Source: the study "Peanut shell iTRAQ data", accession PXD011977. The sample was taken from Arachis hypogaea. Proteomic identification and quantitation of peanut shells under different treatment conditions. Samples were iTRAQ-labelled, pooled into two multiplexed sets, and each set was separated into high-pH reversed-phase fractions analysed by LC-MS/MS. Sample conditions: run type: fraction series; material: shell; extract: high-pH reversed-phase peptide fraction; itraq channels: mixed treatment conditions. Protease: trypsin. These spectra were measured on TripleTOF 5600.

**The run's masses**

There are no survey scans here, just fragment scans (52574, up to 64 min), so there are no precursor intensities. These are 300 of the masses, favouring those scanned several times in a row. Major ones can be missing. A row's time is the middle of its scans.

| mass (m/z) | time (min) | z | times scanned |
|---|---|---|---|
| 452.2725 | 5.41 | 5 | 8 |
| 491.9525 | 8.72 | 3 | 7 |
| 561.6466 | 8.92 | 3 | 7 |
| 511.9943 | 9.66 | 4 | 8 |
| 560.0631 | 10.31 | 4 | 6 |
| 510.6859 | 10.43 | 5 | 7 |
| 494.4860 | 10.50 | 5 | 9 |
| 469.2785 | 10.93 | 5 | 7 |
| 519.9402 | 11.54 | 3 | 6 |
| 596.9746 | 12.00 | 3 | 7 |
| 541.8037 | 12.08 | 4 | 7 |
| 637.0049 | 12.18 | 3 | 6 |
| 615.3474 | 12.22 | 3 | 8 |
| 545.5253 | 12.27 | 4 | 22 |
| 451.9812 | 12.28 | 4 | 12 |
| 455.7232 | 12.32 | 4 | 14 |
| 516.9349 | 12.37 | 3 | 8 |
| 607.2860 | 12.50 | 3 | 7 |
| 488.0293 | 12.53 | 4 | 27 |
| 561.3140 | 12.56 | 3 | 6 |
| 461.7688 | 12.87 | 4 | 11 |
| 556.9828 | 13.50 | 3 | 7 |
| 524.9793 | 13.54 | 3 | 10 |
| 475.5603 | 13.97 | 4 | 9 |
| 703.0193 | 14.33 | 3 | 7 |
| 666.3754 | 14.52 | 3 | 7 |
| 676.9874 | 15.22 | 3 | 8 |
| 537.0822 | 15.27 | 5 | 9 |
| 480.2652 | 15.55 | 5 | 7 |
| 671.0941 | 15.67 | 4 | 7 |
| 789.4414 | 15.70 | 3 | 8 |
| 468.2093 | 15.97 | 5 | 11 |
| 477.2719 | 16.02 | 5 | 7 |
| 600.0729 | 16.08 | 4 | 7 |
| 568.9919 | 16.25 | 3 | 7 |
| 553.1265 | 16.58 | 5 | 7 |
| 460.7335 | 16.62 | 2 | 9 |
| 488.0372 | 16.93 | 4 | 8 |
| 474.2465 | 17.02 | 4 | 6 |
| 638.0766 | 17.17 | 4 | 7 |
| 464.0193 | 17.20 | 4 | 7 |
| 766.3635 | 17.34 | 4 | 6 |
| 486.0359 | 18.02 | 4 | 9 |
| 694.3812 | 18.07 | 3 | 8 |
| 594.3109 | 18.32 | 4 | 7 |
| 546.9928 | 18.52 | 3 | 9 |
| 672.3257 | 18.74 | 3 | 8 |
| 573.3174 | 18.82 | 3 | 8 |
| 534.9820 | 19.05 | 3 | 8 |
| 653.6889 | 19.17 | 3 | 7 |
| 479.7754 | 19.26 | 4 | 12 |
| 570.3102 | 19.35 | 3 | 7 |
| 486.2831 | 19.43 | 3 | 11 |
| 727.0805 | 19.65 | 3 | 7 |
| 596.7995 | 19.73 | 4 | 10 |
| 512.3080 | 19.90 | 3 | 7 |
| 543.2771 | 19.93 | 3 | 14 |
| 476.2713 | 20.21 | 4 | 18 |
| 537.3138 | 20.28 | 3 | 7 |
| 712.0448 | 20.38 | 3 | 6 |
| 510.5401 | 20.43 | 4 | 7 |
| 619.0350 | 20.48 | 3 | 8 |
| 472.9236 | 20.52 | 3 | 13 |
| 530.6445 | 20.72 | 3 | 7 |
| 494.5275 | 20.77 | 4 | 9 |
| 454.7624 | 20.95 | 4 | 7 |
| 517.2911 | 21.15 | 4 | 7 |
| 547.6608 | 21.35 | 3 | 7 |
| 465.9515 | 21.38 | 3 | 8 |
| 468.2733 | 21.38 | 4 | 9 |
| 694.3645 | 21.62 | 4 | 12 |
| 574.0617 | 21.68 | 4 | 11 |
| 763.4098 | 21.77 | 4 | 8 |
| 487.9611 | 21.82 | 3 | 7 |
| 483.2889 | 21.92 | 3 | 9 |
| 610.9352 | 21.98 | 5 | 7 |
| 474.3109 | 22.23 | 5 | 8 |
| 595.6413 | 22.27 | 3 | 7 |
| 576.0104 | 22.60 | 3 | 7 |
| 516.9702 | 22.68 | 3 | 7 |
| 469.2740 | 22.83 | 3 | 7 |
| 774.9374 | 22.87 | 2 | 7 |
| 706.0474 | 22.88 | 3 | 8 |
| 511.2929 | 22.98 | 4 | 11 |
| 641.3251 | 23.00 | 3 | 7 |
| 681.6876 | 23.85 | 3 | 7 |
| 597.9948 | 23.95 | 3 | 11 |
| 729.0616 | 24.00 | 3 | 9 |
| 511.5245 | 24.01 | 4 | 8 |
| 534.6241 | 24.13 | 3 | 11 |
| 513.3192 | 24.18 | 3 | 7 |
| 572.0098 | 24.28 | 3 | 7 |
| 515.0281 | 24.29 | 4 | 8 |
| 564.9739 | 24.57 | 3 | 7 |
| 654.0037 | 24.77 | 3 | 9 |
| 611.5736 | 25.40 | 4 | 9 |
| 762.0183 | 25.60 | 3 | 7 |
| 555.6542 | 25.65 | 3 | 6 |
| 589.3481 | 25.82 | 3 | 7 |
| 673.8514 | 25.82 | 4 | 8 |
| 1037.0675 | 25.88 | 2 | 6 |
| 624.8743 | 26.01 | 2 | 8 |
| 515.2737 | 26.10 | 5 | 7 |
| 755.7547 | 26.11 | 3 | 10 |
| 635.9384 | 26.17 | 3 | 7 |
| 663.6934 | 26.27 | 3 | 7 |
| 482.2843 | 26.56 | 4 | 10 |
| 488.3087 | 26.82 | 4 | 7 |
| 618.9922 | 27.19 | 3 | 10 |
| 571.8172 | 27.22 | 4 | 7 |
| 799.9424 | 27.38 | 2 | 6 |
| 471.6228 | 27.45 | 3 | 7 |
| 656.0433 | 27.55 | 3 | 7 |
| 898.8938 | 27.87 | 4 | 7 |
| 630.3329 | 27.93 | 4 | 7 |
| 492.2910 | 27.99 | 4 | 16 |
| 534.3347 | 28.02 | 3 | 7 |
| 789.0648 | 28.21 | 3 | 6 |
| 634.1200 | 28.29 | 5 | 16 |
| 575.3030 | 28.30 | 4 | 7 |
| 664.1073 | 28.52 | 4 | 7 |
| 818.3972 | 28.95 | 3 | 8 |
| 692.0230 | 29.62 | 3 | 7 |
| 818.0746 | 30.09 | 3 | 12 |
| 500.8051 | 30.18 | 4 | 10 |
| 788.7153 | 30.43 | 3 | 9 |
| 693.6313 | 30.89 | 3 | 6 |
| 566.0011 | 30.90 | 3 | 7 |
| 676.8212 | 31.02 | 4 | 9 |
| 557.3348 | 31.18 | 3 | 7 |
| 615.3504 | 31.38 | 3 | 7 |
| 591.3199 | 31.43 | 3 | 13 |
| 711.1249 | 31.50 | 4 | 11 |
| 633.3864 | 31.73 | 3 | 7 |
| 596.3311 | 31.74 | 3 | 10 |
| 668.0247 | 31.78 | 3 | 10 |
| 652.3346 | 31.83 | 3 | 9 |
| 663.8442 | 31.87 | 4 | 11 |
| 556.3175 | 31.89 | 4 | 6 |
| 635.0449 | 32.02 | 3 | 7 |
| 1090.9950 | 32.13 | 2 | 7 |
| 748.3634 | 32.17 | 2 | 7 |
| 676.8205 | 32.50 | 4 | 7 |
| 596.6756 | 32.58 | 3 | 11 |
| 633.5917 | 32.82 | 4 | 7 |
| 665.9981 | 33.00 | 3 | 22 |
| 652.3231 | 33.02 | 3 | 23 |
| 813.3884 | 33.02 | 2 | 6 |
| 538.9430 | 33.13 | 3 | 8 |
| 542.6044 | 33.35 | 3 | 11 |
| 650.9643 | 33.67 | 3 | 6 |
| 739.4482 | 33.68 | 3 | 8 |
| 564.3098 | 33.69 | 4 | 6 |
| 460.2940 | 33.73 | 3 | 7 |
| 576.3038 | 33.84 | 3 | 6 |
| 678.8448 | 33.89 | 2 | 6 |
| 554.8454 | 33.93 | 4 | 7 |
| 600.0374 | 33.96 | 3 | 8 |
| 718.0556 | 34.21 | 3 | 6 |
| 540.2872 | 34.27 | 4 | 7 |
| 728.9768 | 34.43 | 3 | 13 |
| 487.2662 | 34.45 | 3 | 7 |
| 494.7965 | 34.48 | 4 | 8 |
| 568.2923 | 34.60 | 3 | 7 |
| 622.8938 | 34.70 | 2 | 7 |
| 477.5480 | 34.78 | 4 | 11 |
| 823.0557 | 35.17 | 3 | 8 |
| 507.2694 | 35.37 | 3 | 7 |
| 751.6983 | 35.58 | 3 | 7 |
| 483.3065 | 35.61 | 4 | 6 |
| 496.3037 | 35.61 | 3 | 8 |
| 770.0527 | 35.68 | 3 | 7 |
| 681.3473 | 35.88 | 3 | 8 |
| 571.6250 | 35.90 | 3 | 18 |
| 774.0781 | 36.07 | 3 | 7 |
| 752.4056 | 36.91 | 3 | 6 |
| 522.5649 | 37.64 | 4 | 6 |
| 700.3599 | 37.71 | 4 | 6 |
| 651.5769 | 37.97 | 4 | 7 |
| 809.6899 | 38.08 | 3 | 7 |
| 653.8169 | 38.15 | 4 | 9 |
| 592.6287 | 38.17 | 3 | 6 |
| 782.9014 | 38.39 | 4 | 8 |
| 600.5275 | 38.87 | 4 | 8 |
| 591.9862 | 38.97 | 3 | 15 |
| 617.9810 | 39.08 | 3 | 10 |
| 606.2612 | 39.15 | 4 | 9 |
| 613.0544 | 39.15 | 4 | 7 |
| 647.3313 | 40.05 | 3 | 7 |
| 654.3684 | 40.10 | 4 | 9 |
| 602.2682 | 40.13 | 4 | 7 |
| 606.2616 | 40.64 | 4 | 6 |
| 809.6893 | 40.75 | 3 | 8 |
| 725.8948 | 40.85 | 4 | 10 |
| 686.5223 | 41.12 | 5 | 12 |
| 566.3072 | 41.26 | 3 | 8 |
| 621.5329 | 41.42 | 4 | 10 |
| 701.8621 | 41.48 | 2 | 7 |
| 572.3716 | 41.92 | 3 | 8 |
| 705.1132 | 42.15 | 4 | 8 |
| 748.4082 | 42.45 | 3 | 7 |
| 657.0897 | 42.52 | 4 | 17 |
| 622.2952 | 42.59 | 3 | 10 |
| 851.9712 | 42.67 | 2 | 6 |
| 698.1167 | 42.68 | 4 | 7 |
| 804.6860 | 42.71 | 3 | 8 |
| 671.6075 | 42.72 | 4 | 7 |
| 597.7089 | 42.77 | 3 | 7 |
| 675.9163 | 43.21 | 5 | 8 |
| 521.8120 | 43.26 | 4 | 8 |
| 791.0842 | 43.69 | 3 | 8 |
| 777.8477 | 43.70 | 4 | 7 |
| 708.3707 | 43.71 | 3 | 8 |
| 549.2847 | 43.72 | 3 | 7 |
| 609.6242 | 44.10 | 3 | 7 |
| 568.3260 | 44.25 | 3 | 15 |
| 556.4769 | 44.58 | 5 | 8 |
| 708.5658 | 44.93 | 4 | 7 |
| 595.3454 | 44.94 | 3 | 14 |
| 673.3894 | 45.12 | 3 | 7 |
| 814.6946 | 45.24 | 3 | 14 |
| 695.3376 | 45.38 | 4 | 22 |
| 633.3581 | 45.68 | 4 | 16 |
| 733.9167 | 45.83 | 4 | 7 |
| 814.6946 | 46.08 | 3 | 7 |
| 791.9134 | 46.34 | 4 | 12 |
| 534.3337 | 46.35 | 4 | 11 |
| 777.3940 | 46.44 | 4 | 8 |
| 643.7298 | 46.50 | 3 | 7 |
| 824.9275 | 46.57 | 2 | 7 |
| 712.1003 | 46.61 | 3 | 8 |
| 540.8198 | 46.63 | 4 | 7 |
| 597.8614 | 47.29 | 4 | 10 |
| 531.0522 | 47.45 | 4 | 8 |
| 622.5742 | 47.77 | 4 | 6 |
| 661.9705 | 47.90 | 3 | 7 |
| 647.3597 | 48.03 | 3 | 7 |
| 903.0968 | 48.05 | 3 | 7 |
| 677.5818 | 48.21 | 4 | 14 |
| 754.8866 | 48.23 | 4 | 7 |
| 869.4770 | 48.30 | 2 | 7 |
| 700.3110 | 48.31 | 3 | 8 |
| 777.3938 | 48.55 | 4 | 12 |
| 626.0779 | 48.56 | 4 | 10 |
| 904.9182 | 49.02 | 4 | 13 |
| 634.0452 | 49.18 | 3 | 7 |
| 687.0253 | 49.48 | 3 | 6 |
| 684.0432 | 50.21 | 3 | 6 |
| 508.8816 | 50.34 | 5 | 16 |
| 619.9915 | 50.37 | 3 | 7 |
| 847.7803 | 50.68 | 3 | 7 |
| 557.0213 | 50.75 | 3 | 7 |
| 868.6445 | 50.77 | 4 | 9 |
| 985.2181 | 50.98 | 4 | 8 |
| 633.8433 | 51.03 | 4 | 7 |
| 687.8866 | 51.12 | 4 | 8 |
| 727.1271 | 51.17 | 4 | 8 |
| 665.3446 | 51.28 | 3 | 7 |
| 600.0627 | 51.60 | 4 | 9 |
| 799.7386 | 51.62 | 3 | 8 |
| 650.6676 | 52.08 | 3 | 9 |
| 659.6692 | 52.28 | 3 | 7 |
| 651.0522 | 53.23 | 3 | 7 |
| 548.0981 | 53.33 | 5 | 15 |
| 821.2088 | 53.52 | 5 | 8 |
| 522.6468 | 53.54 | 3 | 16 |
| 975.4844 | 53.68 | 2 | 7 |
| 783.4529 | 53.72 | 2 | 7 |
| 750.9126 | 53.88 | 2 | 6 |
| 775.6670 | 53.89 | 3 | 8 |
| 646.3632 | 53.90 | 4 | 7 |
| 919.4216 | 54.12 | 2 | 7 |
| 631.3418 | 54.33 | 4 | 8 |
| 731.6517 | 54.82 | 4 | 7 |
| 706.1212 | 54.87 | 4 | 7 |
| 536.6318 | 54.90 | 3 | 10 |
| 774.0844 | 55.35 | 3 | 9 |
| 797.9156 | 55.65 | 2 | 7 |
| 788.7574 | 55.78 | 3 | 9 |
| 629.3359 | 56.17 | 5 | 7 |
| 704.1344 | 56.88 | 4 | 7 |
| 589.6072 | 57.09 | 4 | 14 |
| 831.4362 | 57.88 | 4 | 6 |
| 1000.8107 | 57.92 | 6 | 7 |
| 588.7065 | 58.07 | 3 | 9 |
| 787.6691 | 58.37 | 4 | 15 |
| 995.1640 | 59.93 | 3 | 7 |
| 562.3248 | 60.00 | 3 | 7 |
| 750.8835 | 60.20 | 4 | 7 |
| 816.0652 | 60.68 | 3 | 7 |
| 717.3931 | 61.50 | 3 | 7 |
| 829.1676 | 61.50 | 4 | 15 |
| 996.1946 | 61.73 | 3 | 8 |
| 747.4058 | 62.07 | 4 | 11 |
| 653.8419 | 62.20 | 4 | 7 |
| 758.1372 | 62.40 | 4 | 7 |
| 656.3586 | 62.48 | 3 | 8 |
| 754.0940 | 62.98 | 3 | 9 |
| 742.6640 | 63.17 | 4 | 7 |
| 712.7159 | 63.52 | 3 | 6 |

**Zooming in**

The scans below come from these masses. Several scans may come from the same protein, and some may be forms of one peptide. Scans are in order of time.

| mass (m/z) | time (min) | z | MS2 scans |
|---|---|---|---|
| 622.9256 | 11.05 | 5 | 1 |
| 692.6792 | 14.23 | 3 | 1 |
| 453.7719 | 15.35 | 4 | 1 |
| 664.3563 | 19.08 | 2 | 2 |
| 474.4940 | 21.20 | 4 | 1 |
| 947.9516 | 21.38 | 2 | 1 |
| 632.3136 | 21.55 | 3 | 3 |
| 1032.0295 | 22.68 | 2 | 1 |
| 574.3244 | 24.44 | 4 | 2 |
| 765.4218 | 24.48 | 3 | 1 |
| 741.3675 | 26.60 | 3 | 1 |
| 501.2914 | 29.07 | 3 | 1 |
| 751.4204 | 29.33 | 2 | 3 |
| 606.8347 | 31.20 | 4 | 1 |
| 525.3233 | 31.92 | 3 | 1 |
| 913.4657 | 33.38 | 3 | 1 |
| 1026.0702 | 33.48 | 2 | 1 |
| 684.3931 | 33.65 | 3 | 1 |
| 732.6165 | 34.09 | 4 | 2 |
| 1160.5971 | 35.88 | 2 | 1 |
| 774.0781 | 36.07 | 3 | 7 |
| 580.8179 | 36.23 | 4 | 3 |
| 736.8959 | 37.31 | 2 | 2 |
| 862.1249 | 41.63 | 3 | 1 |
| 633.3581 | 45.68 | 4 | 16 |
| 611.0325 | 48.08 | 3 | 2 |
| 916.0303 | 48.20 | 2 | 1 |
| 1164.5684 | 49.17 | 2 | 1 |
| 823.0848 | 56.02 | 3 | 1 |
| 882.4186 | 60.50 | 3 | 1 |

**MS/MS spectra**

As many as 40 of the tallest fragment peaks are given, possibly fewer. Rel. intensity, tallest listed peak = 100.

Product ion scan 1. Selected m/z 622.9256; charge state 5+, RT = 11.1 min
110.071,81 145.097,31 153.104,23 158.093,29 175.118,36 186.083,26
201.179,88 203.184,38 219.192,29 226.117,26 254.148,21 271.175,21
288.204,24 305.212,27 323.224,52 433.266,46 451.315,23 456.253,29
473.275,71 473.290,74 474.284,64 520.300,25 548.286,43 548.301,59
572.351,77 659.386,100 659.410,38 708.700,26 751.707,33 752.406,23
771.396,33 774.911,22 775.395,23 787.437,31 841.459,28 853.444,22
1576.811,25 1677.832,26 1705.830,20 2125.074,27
Candidate peptides:
#1 [iTRAQ8plex]-QN[Deamidated]HTYRPNRPVTPQEEAQSVGQLR (70%)
#2 [iTRAQ8plex]-QNHTYRPNRPVTPQEEAQSVGQLR isolated at M+1 (10%)
#3 anything else (20%)
Either deamidation, or the instrument picked a heavier isotope.
Source protein: Glycerol-3-phosphate acyltransferase RAM2 (Ahy_B09g098433, A0A444XR76)
Matched peaks (top candidate): y6 (659.386), immonium H (110.071), y5 (572.351), y4 (473.290), b2 (548.301), b1 (433.266), y1 (175.118), b16+++ (751.707), y14++ (771.396), y7 (787.437), y4-NH3 (456.253), y1-NH3 (158.093), y8-NH3 (841.459), intact tag (305.212), b15+++ (708.700), int PQ (226.117), a2 (520.300), y2 (288.204), b17+++ (775.395), y2-NH3 (271.175)

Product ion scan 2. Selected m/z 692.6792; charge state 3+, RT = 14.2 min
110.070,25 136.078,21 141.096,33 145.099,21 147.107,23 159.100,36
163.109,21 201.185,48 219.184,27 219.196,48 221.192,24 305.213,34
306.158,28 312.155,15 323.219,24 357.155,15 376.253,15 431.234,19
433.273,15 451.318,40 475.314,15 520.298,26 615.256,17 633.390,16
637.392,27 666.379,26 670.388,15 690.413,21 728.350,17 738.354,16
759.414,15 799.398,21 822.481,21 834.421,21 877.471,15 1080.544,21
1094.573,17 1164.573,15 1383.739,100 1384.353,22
Candidate peptides:
#1 [iTRAQ8plex]-GSALGSQGSDIAIGHDMR (90%)
Source protein: GLTSCR protein conserved domain-containing protein (Ahy_A03g016079, A0A445E283)
Matched peaks: intact tag (305.213), y2 (306.158), b3 (520.298), immonium H (110.070), y7 (799.398), b5 (690.413), y5 (615.256), y6 (728.350), b4 (633.390), b10 (1164.573)

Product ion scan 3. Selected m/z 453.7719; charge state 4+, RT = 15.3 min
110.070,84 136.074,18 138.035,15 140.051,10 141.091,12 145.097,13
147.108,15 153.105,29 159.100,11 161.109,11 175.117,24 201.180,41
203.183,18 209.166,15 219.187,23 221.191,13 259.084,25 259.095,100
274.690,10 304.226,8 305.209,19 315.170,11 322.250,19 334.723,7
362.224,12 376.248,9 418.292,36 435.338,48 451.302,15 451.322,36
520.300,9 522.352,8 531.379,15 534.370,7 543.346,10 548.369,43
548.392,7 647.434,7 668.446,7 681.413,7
Candidate peptides: no peptide assigned

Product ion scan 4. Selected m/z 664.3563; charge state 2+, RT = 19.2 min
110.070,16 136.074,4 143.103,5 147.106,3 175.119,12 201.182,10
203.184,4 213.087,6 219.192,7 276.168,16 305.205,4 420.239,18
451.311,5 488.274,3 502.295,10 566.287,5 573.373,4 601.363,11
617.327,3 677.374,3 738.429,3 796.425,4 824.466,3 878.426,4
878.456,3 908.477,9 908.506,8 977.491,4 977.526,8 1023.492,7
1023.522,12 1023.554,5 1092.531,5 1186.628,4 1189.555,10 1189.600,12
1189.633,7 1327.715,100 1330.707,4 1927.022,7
Candidate peptides:
#1 [iTRAQ8plex]-DLSGFVETR (99%)
Source protein: N-alpha-acetyltransferase (Ahy_B09g094773, A0A444XCT0)
Matched peaks: p (1327.715), b1 (420.239), y2 (276.168), y1 (175.119), y8 (908.477), b4 (677.374)

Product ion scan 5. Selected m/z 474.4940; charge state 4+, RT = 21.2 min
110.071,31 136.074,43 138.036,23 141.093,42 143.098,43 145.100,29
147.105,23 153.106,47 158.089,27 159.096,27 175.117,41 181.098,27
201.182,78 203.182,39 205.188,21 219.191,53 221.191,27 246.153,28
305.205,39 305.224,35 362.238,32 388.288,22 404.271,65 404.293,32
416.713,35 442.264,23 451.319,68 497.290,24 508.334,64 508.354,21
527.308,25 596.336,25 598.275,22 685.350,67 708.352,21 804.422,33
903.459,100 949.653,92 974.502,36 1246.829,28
Candidate peptides:
#1 [iTRAQ8plex]-HAGDFAAAAAFADEAR (90%)
Source protein: N-alpha-acetyltransferase (Ahy_B09g094773, A0A444XCT0)
Matched peaks: b6 (903.459), b4 (685.350), y1 (175.117), b5++ (416.713), immonium H (110.071), y2 (246.153), y1-NH3 (158.089), b1 (442.264)

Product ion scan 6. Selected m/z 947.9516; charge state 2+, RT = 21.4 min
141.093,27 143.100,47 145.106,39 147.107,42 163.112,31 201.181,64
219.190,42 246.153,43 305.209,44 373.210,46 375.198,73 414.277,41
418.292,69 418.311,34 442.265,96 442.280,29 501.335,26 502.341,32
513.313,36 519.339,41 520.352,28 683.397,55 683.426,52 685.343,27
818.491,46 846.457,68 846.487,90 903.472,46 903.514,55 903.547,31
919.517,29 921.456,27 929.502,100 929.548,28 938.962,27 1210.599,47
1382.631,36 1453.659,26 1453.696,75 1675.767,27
Same neutral mass as scan 5, in a different charge state and at about the same time. Recurring here: scan 5's b1, b6 and y2.
Candidate peptides:
#1 [iTRAQ8plex]-HAGDFAAAAAFADEAR (90%)
Source protein: N-alpha-acetyltransferase (Ahy_B09g094773, A0A444XCT0)
Matched peaks: b1 (442.265), y3 (375.198), y12 (1210.599), b6 (903.472), y2 (246.153), a1 (414.277), y14 (1382.631), b2 (513.313), y9 (921.456), p-H2O++ (938.962), y15 (1453.659)

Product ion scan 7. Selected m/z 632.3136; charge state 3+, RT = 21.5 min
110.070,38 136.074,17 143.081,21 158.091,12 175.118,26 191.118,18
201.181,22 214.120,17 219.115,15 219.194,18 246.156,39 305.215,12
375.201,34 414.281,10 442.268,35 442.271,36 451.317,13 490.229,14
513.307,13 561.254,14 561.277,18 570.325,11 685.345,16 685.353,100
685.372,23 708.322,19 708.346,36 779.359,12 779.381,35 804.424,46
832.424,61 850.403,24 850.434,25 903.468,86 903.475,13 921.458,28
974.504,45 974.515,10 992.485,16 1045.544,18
Same neutral mass as scan 5, in a different charge state and at about the same time. The peaks in common include scan 5's b1, b4, b6, y1 and y2.
Candidate peptides:
#1 [iTRAQ8plex]-HAGDFAAAAAFADEAR (99%)
Source protein: N-alpha-acetyltransferase (Ahy_B09g094773, A0A444XCT0)
Matched peaks: b4 (685.353), b6 (903.468), b5 (832.424), a5 (804.424), b7 (974.504), y2 (246.156), immonium H (110.070), b1 (442.271), y3 (375.201), y9 (921.458), y1 (175.118), y8 (850.403), int AA (143.081), y6 (708.322), int FA-CO (191.118), b8 (1045.544), int AAA (214.120), y10 (992.485), int FA (219.115), y5 (561.254), y4 (490.229), b2 (513.307), intact tag (305.215), y7 (779.359), y1-NH3 (158.091), b3 (570.325), a1 (414.281)

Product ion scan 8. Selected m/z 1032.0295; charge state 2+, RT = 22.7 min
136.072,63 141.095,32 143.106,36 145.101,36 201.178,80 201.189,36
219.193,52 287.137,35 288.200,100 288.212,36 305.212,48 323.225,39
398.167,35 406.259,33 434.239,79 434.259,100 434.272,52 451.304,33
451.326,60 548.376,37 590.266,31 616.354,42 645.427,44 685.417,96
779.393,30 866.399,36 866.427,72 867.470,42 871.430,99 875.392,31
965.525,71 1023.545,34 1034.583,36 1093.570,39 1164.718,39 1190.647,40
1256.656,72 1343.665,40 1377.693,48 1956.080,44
Candidate peptides: unidentified

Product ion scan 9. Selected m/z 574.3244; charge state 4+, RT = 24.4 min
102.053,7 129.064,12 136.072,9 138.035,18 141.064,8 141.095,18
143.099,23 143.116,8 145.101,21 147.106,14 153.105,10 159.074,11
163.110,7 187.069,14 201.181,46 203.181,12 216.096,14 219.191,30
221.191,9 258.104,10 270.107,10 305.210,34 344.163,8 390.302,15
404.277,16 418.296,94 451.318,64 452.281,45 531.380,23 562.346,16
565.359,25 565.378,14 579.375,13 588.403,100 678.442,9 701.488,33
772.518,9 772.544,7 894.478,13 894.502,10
Candidate peptides:
#1 [iTRAQ8plex]-LIGLAGETNVQGEEQK[iTRAQ8plex] (90%)
#2 [iTRAQ8plex]-LLGLAGETNVQGEEQK[iTRAQ8plex] (10%)
I/L variants: identical fragment masses.
Source protein: Fructose-1,6-bisphosphatase, cytosolic (Ahy_A05g021850, A0A444YX51)
Matched peaks (top candidate): b3 (588.403), b1 (418.296), y1 (451.318), intact tag (305.210), b4 (701.488), b2 (531.380), y2-NH3 (562.346), a1 (390.302), int TN (216.096), y2 (579.375), y5 (894.478), int AG (129.064), b5 (772.518), immonium E (102.053)

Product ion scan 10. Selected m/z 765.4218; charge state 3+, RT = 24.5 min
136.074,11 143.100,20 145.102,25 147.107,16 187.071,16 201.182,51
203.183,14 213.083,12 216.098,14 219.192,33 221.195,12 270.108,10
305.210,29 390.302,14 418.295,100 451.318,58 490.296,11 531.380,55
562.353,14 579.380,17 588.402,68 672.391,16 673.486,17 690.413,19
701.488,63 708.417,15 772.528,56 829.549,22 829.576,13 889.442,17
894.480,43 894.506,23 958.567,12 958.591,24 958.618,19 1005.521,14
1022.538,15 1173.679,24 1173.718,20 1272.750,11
Same neutral mass as scan 9, in a different charge state and at about the same time. Recurring here: that scan's b1, b2, b3, b4, b5, y1, y2 and y5.
Candidate peptides:
#1 [iTRAQ8plex]-LIGLAGETNVQGEEQK[iTRAQ8plex] (90%)
#2 [iTRAQ8plex]-LLGLAGETNVQGEEQK[iTRAQ8plex] (10%)
I/L variants: identical fragment masses.
Source protein: Fructose-1,6-bisphosphatase, cytosolic (Ahy_A05g021850, A0A444YX51)
Matched peaks (top candidate): b1 (418.295), b3 (588.402), b4 (701.488), y1 (451.318), b5 (772.528), b2 (531.380), y5 (894.480), intact tag (305.210), b9 (1173.679), b7 (958.591), b6 (829.549), y3-H2O (690.413), y2 (579.380), int GE (187.071), y3 (708.417), y6 (1022.538), int TN (216.098), a1 (390.302), y6-NH3 (1005.521), y2-NH3 (562.353), b10 (1272.750)

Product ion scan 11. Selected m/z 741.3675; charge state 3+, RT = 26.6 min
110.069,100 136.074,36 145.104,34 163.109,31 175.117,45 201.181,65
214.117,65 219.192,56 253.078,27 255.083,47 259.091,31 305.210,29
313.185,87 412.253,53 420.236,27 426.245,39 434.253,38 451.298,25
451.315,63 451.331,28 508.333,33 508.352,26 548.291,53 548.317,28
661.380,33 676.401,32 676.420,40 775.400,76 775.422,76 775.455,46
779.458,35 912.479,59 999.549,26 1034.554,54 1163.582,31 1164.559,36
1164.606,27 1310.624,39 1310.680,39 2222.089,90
Candidate peptides:
#1 [iTRAQ8plex]-ENINHFEENDFQILR (99%)
Source protein: V-type proton ATPase subunit H (Ahy_B01g052559, A0A445APS4)
Matched peaks: immonium H (110.069), p (2222.089), b4 (775.422), b5 (912.479), b2 (548.291), y1 (175.117), y5 (676.420), y10 (1310.624), b1 (434.253), b3 (661.380), y9 (1163.582), intact tag (305.210)

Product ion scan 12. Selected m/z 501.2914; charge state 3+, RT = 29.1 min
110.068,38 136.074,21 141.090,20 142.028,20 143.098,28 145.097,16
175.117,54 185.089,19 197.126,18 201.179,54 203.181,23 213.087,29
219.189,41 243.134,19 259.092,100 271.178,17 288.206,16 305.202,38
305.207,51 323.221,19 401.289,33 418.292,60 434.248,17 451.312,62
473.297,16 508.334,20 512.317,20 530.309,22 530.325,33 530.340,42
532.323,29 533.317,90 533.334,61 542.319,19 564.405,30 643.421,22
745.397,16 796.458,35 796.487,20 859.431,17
Candidate peptides:
#1 [iTRAQ8plex]-IDPDNIEILR (99%)
Source protein: N-alpha-acetyltransferase (Ahy_B09g094773, A0A444XCT0)
Matched peaks: b2 (533.317), b1 (418.292), y1 (175.117), intact tag (305.207), y3 (401.289), y4 (530.325), y5 (643.421), y4-H2O (512.317), b5 (859.431), y2-NH3 (271.178), b4 (745.397), y2 (288.206)

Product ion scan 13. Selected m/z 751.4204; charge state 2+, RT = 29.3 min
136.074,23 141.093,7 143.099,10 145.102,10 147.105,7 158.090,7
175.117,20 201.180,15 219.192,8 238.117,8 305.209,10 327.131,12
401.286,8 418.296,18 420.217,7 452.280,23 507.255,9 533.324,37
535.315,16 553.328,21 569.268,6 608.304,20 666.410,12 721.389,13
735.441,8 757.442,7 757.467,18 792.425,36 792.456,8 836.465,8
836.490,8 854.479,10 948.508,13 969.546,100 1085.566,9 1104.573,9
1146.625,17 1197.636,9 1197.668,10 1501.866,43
The same neutral mass as scan 12, at another charge and at about the same time. Shared peaks include scan 12's b1, b2, y1 and y3.
Candidate peptides:
#1 [iTRAQ8plex]-IDPDNIEILR (99%)
Source protein: N-alpha-acetyltransferase (Ahy_B09g094773, A0A444XCT0)
Matched peaks: y8 (969.546), b2 (533.324), y1 (175.117), b1 (418.296), y6 (757.467), int PDN (327.131), y7-H2O (854.479), b8-NH3 (1197.636), y3 (401.286), y1-NH3 (158.090)

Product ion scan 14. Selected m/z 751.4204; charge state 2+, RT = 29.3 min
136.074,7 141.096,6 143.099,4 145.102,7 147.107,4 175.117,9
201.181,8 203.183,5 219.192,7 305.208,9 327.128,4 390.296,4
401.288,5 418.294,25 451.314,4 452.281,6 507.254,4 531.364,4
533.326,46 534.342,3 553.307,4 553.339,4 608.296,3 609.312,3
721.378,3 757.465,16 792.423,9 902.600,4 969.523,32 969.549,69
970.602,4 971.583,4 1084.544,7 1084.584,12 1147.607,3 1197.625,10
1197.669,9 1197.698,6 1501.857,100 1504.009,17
Same precursor as scan 13 and at about the same time. Recurring here: that scan's b1, b2, y1, y3, y6 and y8.
Candidate peptides:
#1 [iTRAQ8plex]-IDPDNIEILR (99%)
Source protein: N-alpha-acetyltransferase (Ahy_B09g094773, A0A444XCT0)
Matched peaks: p (1501.857), y8 (969.549), b2 (533.326), b1 (418.294), y6 (757.465), b8-NH3 (1197.625), y1 (175.117), y9 (1084.544), y3 (401.288), int PDN (327.128), a1 (390.296)

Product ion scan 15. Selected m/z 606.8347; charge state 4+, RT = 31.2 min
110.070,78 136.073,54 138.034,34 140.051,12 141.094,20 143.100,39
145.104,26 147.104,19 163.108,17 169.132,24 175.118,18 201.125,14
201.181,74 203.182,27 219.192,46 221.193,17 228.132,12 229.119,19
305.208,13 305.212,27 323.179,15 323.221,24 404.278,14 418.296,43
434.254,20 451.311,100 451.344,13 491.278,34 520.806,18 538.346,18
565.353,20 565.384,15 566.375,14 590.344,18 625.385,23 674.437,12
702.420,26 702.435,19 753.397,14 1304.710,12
Candidate peptides: unidentified

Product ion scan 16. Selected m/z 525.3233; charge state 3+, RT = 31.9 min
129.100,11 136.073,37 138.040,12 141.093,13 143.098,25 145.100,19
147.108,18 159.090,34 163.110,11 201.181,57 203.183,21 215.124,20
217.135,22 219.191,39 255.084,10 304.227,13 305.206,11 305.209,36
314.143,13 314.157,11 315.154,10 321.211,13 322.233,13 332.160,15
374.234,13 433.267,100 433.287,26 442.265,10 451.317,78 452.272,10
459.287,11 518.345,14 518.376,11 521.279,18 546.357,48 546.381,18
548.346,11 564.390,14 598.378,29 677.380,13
Candidate peptides:
#1 [iTRAQ8plex]-QIPFSVFK[iTRAQ8plex] (98%)
Source protein: Glycerol-3-phosphate acyltransferase RAM2 (Ahy_B09g098433, A0A444XR76)
Matched peaks: b1 (433.267), y1 (451.317), b2 (546.357), y2 (598.378), int PFS (332.160)

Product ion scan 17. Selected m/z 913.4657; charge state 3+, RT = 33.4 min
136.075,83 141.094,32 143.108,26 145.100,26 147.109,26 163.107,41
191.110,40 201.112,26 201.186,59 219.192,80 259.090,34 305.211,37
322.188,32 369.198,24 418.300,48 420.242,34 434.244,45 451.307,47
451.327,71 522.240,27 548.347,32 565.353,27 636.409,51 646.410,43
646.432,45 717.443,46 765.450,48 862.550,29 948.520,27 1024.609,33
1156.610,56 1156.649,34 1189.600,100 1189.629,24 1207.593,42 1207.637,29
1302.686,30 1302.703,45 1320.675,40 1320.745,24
Candidate peptides:
#1 [iTRAQ8plex]-ELVAGSSGDSIYVYDLEANK[iTRAQ8plex] (90%)
Source protein: LEC14B homolog (Ahy_B06g080097, A0A444YH52)
Matched peaks: b10-H2O (1189.600), immonium Y (136.075), y7 (1156.610), y3 (636.409), y4 (765.450), b4 (717.443), b3 (646.410), b10 (1207.593), b11 (1320.675), intact tag (305.211), b11-H2O (1302.686), y2 (565.353), b7 (948.520)

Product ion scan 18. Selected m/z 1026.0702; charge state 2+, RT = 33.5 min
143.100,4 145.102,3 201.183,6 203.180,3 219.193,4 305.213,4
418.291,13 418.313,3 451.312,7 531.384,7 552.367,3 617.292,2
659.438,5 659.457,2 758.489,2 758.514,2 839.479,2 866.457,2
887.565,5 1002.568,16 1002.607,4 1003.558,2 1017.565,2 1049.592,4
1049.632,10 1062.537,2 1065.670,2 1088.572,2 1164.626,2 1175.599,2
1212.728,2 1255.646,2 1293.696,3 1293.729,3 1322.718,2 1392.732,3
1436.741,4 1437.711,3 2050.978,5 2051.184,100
Candidate peptides:
#1 [iTRAQ8plex]-LLQVEDPLSEATK[iTRAQ8plex] (99%)
Source protein: N-alpha-acetyltransferase (Ahy_B09g094773, A0A444XCT0)
Matched peaks: p (2051.184), b6 (1002.568), b1 (418.291), y7 (1049.632), y1 (451.312), b2 (531.384), b5 (887.565), b3 (659.438), intact tag (305.213), y2 (552.367), y9 (1293.696), y10 (1392.732), b4 (758.514), b8 (1212.728), y8 (1164.626), p-NH3++ (1017.565), y5 (839.479)

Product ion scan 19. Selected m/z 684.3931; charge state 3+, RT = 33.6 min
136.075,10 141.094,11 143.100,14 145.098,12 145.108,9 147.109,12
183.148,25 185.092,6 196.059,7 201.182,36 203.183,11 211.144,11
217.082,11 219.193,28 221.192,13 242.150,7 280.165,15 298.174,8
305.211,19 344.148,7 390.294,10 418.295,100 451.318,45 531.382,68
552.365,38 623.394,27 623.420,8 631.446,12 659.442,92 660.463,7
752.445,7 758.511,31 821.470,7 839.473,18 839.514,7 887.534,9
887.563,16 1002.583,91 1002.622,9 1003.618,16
Same neutral mass as scan 18, at another charge and at about the same time. Recurring here: scan 18's b2, b3, b4, b5, b6, y1, y2 and y5.
Candidate peptides:
#1 [iTRAQ8plex]-LLQVEDPLSEATK[iTRAQ8plex] (99%)
Source protein: N-alpha-acetyltransferase (Ahy_B09g094773, A0A444XCT0)
Matched peaks: b1 (418.295), b3 (659.442), b6 (1002.583), b2 (531.382), y1 (451.318), y2 (552.365), b4 (758.511), y3 (623.394), int PL-CO (183.148), intact tag (305.211), y5 (839.473), b5 (887.563), int PLS-H2O (280.165), a3 (631.446), int SE (217.082), int PL (211.144), a1 (390.294), int PLS (298.174), int VED (344.148), int LQ (242.150), y4 (752.445), y5-H2O (821.470)

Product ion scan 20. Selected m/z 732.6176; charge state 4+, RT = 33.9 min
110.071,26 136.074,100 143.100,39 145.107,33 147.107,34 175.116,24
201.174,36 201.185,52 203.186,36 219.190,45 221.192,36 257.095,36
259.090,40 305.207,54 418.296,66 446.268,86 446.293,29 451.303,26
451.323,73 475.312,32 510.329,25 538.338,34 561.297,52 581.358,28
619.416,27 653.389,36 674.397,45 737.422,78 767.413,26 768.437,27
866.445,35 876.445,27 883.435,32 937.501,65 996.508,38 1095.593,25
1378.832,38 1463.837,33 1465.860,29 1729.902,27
Candidate peptides:
#1 [iTRAQ8plex]-LGFDEAFNYK[iTRAQ8plex]EESDLN[Deamidated]SALR (98%)
Source protein: Enoyl reductase (ER) domain-containing protein (Ahy_A04g017086, A0A445D9V6)
Matched peaks: immonium Y (136.074), y4 (446.268), b4 (737.422), b1 (418.296), b6 (937.501), y5 (561.297), b5 (866.445), b2 (475.312), y8 (876.445), y12 (1729.902), y1 (175.116)

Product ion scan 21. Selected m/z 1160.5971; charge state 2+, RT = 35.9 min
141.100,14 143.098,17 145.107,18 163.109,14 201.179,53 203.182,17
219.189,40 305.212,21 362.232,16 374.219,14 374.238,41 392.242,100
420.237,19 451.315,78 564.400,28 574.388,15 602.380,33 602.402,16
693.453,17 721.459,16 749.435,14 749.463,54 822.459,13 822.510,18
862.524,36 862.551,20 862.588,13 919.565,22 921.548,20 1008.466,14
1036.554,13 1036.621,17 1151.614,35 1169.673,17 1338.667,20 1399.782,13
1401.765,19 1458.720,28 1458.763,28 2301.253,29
Candidate peptides:
#1 [iTRAQ8plex]-SPIFLGSYDDVEEIK[iTRAQ8plex] (99%)
Source protein: Fructose-1,6-bisphosphatase, cytosolic (Ahy_A05g021850, A0A444YX51)
Matched peaks: b1 (392.242), y1 (451.315), b4 (749.463), b5 (862.524), y7 (1151.614), b3 (602.380), y2 (564.400), y10 (1458.720), b6 (919.565), intact tag (305.212), y5 (921.548), y3 (693.453), b8 (1169.673), a3 (574.388)

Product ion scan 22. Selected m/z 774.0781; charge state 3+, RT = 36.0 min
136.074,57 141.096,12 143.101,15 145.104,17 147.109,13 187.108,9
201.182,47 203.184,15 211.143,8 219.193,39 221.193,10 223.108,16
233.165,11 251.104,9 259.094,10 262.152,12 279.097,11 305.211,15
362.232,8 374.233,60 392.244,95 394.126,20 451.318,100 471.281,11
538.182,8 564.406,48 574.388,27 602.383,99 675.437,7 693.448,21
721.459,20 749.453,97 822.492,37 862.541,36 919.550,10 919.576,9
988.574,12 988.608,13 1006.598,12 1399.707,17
Same neutral mass as scan 21, at another charge and at about the same time. Shared peaks include that scan's b1, b3, b4, b5, b6, y1, y2 and y3.
Candidate peptides:
#1 [iTRAQ8plex]-SPIFLGSYDDVEEIK[iTRAQ8plex] (99%)
Source protein: Fructose-1,6-bisphosphatase, cytosolic (Ahy_A05g021850, A0A444YX51)
Matched peaks: y1 (451.318), b3 (602.383), b4 (749.453), b1 (392.244), immonium Y (136.074), y2 (564.406), y4 (822.492), b5 (862.541), a3 (574.388), y3 (693.448), int YDD (394.126), a4 (721.459), b10 (1399.707), int SY-CO (223.108), intact tag (305.211), b7-H2O (988.574), b7 (1006.598), int YD (279.097), b2-H2O (471.281), int EE (259.094), b6 (919.550), int SY (251.104), int PI (211.143), y3-H2O (675.437)

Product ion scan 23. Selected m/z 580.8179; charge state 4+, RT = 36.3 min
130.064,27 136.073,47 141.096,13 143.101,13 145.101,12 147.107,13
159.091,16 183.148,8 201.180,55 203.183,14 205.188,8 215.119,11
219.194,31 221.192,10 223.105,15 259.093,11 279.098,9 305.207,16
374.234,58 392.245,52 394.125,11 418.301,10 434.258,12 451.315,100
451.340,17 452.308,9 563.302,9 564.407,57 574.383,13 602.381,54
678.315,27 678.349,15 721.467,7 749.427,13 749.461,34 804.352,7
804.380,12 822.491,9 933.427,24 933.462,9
The same neutral mass as scan 22, at another charge and at about the same time. Recurring here: that scan's b1, b3, b4, y1, y2 and y4.
Candidate peptides:
#1 [iTRAQ8plex]-SPIFLGSYDDVEEIK[iTRAQ8plex] (90%)
Source protein: Fructose-1,6-bisphosphatase, cytosolic (Ahy_A05g021850, A0A444YX51)
Matched peaks: y1 (451.315), y2 (564.407), b3 (602.381), b1 (392.245), immonium Y (136.073), b4 (749.461), a3 (574.383), int EE (259.093), int YDD (394.125), y4 (822.491), int YD (279.098)

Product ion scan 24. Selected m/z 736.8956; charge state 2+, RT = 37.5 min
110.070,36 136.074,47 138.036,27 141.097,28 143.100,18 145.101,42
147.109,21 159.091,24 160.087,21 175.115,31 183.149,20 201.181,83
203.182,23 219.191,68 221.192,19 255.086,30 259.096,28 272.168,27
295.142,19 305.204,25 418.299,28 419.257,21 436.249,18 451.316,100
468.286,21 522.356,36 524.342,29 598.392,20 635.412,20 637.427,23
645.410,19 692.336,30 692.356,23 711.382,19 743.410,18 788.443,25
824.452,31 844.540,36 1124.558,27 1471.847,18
Candidate peptides: none found

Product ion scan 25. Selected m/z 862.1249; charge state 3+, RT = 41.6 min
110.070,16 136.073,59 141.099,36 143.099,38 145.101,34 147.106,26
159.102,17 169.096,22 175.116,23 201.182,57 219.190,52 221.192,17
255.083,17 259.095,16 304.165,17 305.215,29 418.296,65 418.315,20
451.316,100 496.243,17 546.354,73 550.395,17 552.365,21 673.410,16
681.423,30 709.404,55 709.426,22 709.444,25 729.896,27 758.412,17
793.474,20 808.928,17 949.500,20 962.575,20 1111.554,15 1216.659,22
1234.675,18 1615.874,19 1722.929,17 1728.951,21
Candidate peptides:
#1 [iTRAQ8plex]-IQYPGVANSIESDIENVK[iTRAQ8plex] (90%)
Source protein: ABC1 atypical kinase-like domain-containing protein (Ahy_B10g106113, A0A444X9V4)
Matched peaks: y1 (451.316), b2 (546.354), b1 (418.296), immonium Y (136.073), a3 (681.423), intact tag (305.215), b3 (709.426), b9-H2O (1216.659), b6 (962.575), y4 (793.474), b9 (1234.675), y2 (550.395)

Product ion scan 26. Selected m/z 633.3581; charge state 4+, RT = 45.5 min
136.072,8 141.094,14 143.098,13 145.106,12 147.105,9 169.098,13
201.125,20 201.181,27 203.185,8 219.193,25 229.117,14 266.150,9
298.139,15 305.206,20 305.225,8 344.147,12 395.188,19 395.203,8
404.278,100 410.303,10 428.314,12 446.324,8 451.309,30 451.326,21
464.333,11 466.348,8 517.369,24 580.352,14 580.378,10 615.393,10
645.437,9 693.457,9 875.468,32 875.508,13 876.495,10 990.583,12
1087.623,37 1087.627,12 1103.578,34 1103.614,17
Candidate peptides:
#1 [iTRAQ8plex]-VLQN[Deamidated]DIDLLNPPAELEK[iTRAQ8plex] (75%)
#2 [iTRAQ8plex]-VLQ[Deamidated]NDIDLLNPPAELEK[iTRAQ8plex] (20%)
The fragments leave the site open.
Source protein: 40S ribosomal protein S27 (Ahy_A08g039444, A0A445BWT3)
Matched peaks (top candidate): b1 (404.278), b7 (1103.578), b5 (875.468), b2 (517.369), y1 (451.326), int DI-CO (201.125), int PPAE (395.188), int PAE (298.139), y2 (580.352), int DI (229.117), y5-H2O (875.508), int PA (169.098), y6 (990.583), y7 (1087.627), y5-NH3 (876.495), y3 (693.457), int PPA (266.150)

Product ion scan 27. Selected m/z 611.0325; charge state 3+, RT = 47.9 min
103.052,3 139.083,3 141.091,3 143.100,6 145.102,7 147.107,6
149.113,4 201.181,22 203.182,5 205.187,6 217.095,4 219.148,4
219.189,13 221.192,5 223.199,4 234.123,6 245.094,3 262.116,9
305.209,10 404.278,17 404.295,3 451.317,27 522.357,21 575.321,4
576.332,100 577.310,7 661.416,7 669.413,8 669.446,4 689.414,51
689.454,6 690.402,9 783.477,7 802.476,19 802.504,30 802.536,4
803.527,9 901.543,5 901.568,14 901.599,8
Candidate peptides:
#1 [iTRAQ8plex]-VGDILVFNFAK[iTRAQ8plex] (99%)
Source protein: Phytocyanin domain-containing protein (Ahy_B01g055372, A0A445AW12)
Matched peaks: b3 (576.332), b4 (689.414), b5 (802.504), y1 (451.317), y2 (522.357), b1 (404.278), b6 (901.568), y3 (669.413), a4 (661.416), y4 (783.477)

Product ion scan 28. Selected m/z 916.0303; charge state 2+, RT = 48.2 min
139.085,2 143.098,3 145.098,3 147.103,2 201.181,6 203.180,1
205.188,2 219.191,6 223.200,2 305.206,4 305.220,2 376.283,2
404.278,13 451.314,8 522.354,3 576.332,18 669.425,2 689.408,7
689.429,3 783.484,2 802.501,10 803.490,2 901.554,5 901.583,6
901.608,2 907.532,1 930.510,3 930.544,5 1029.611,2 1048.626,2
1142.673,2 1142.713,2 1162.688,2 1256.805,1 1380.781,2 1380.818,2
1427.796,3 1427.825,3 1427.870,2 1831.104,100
Same neutral mass as scan 27, at another charge and at about the same time. The peaks in common include that scan's b1, b3, b4, b5, b6, y1, y2 and y3.
Candidate peptides:
#1 [iTRAQ8plex]-VGDILVFNFAK[iTRAQ8plex] (99%)
Source protein: Phytocyanin domain-containing protein (Ahy_B01g055372, A0A445AW12)
Matched peaks: b3 (576.332), b1 (404.278), b5 (802.501), y1 (451.314), b4 (689.408), y5 (930.544), b6 (901.554), y2 (522.354), y10 (1427.825), b7 (1048.626), b8 (1162.688), y3 (669.425), b10 (1380.781), y7 (1142.673), y6 (1029.611), a1 (376.283), p-NH3++ (907.532)

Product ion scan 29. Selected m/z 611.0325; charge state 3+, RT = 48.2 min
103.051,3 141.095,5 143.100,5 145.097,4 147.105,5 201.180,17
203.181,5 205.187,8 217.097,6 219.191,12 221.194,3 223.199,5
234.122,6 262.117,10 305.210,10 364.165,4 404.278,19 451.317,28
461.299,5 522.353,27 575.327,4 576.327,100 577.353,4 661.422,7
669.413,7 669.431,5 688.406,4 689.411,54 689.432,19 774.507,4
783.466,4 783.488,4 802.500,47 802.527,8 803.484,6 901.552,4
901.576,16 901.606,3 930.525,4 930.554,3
Same precursor as scan 27 and at about the same time. Recurring here: that scan's b1, b3, b4, b5, b6, y1, y2 and y4.
Candidate peptides:
#1 [iTRAQ8plex]-VGDILVFNFAK[iTRAQ8plex] (99%)
Source protein: Phytocyanin domain-containing protein (Ahy_B01g055372, A0A445AW12)
Matched peaks: b3 (576.327), b4 (689.411), b5 (802.500), y1 (451.317), y2 (522.353), b1 (404.278), b6 (901.576), int FN (262.117), intact tag (305.210), int FN-CO (234.122), b2 (461.299), y3 (669.431), y4 (783.466), y5 (930.525)

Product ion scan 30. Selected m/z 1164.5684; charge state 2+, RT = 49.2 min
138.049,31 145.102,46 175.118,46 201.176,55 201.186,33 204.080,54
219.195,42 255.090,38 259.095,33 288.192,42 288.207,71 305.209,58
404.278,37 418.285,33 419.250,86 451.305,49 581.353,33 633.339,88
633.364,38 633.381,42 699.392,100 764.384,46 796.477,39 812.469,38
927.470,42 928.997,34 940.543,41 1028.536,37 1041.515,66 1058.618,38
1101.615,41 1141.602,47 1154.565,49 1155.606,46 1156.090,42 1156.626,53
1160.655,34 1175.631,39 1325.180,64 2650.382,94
Candidate peptides:
#1 [iTRAQ8plex]-NVDMYNIFSQLPQADLR (99%)
Source protein: HECT-type E3 ubiquitin transferase (Ahy_A03g010371, A0A445DLX6)
Matched peaks: y6 (699.392), b3 (633.339), b1 (419.250), y2 (288.207), b6 (1041.515), y10-H2O (1156.626), b7 (1154.565), y1 (175.118), b4 (764.384), p-H2O++ (1155.606), p-NH3++ (1156.090), b5 (927.470), y7 (812.469)

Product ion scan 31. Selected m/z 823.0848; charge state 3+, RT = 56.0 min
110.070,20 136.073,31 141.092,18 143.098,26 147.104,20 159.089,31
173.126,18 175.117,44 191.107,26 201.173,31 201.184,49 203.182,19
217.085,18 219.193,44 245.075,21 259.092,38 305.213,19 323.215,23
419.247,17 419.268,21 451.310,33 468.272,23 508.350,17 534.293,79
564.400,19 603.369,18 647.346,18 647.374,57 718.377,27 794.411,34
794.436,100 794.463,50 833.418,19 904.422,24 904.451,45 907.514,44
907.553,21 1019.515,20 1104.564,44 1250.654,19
Candidate peptides:
#1 [iTRAQ8plex]-GGDLFLVDEISLADDSVLER (99%)
Source protein: Midasin (Ahy_A05g023032, A0A445D2A2)
Matched peaks: b5 (794.436), b3 (534.293), b4 (647.374), y8 (904.451), y10 (1104.564), y1 (175.117), b6 (907.514), y6 (718.377), intact tag (305.213), b9 (1250.654), b2 (419.247)

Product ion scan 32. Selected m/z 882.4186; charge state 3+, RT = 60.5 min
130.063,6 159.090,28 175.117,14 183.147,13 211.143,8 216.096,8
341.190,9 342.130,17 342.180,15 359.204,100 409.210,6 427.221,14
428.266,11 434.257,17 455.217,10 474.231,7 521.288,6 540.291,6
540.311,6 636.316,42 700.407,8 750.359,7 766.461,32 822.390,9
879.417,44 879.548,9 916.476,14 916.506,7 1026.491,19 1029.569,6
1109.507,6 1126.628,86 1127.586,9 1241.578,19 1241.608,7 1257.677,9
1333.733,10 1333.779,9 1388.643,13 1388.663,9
Candidate peptides:
#1 [iTRAQ8plex]-ESDWGFTNFMPLSELLDPSR (99%)
Source protein: Glycerol-3-phosphate acyltransferase RAM2 (Ahy_B09g098433, A0A444XR76)
Matched peaks: y3 (359.204), b5 (879.417), b3 (636.316), immonium W (159.090), b8 (1241.578), b6 (1026.491), b1 (434.257), y3-NH3 (342.180), y8 (916.476), y1 (175.117), int PLSE (427.221), b9 (1388.643), y3-H2O (341.190), b4 (822.390), y6 (700.407), int PL (211.143), int TN (216.096), y4 (474.231), b2 (521.288), y9 (1029.569)

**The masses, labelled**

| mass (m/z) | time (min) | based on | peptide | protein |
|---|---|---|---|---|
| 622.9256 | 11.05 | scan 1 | [iTRAQ8plex]-QN[Deamidated]HTYRPNRPVTPQEEAQSVGQLR (uncertain) | Glycerol-3-phosphate acyltransferase RAM2 (A0A444XR76) |
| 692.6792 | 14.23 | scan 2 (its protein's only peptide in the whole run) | [iTRAQ8plex]-GSALGSQGSDIAIGHDMR | GLTSCR protein conserved domain-containing protein (A0A445E283) (rests on one peptide) |
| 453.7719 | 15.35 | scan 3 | unknown | - |
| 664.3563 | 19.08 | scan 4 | [iTRAQ8plex]-DLSGFVETR | N-alpha-acetyltransferase (A0A444XCT0) |
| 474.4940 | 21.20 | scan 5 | [iTRAQ8plex]-HAGDFAAAAAFADEAR | N-alpha-acetyltransferase (A0A444XCT0) |
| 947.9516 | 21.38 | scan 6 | [iTRAQ8plex]-HAGDFAAAAAFADEAR | N-alpha-acetyltransferase (A0A444XCT0) |
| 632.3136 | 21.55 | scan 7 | [iTRAQ8plex]-HAGDFAAAAAFADEAR | N-alpha-acetyltransferase (A0A444XCT0) |
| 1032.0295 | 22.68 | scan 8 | unknown | - |
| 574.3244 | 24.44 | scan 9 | [iTRAQ8plex]-LIGLAGETNVQGEEQK[iTRAQ8plex] | Fructose-1,6-bisphosphatase, cytosolic (A0A444YX51) |
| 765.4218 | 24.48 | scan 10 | [iTRAQ8plex]-LIGLAGETNVQGEEQK[iTRAQ8plex] | Fructose-1,6-bisphosphatase, cytosolic (A0A444YX51) |
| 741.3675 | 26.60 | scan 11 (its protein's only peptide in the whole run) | [iTRAQ8plex]-ENINHFEENDFQILR | V-type proton ATPase subunit H (A0A445APS4) (rests on one peptide) |
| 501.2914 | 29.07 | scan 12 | [iTRAQ8plex]-IDPDNIEILR | N-alpha-acetyltransferase (A0A444XCT0) |
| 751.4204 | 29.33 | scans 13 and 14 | [iTRAQ8plex]-IDPDNIEILR | N-alpha-acetyltransferase (A0A444XCT0) |
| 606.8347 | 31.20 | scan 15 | unknown | - |
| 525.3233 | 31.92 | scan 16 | [iTRAQ8plex]-QIPFSVFK[iTRAQ8plex] | Glycerol-3-phosphate acyltransferase RAM2 (A0A444XR76) |
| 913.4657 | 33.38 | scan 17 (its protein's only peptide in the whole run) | [iTRAQ8plex]-ELVAGSSGDSIYVYDLEANK[iTRAQ8plex] | LEC14B homolog (A0A444YH52) (rests on one peptide) |
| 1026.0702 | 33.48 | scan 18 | [iTRAQ8plex]-LLQVEDPLSEATK[iTRAQ8plex] | N-alpha-acetyltransferase (A0A444XCT0) |
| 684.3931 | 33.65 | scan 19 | [iTRAQ8plex]-LLQVEDPLSEATK[iTRAQ8plex] | N-alpha-acetyltransferase (A0A444XCT0) |
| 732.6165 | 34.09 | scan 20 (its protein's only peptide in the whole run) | [iTRAQ8plex]-LGFDEAFNYK[iTRAQ8plex]EESDLN[Deamidated]SALR | Enoyl reductase (ER) domain-containing protein (A0A445D9V6) (rests on one peptide) |
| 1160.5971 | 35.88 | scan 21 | [iTRAQ8plex]-SPIFLGSYDDVEEIK[iTRAQ8plex] | Fructose-1,6-bisphosphatase, cytosolic (A0A444YX51) |
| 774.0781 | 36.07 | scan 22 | [iTRAQ8plex]-SPIFLGSYDDVEEIK[iTRAQ8plex] | Fructose-1,6-bisphosphatase, cytosolic (A0A444YX51) |
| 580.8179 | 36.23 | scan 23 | [iTRAQ8plex]-SPIFLGSYDDVEEIK[iTRAQ8plex] | Fructose-1,6-bisphosphatase, cytosolic (A0A444YX51) |
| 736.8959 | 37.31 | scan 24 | unknown | - |
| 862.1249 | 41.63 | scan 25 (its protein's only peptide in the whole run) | [iTRAQ8plex]-IQYPGVANSIESDIENVK[iTRAQ8plex] | ABC1 atypical kinase-like domain-containing protein (A0A444X9V4) (rests on one peptide) |
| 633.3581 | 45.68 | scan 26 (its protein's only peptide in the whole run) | [iTRAQ8plex]-VLQN[Deamidated]DIDLLNPPAELEK[iTRAQ8plex] (site uncertain) | 40S ribosomal protein S27 (A0A445BWT3) (rests on one peptide) |
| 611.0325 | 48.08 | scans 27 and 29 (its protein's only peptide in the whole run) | [iTRAQ8plex]-VGDILVFNFAK[iTRAQ8plex] | Phytocyanin domain-containing protein (A0A445AW12) (rests on one peptide) |
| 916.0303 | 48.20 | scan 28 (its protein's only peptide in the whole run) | [iTRAQ8plex]-VGDILVFNFAK[iTRAQ8plex] | Phytocyanin domain-containing protein (A0A445AW12) (rests on one peptide) |
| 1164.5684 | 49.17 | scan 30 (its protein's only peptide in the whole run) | [iTRAQ8plex]-NVDMYNIFSQLPQADLR | HECT-type E3 ubiquitin transferase (A0A445DLX6) (rests on one peptide) |
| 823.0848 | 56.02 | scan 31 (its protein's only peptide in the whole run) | [iTRAQ8plex]-GGDLFLVDEISLADDSVLER | Midasin (A0A445D2A2) (rests on one peptide) |
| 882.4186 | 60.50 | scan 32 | [iTRAQ8plex]-ESDWGFTNFMPLSELLDPSR | Glycerol-3-phosphate acyltransferase RAM2 (A0A444XR76) |

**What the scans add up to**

- Scans 1, 16 and 32: 3 peptides of Glycerol-3-phosphate acyltransferase RAM2 (Ahy_B09g098433, A0A444XR76). These scans cover residues 139-158, 596-603 and 626-649 of its 1629 residues.
- Scans 4, 5, 6, 7, 12, 13, 14, 18 and 19: 4 peptides of N-alpha-acetyltransferase (Ahy_B09g094773, A0A444XCT0). These scans cover residues 106-115, 126-134, 426-441 and 646-658 of its 901 residues.
- Scans 9, 10, 21, 22 and 23: 2 peptides of Fructose-1,6-bisphosphatase, cytosolic (Ahy_A05g021850, A0A444YX51). These scans cover residues 59-74 and 317-331 of its 339 residues.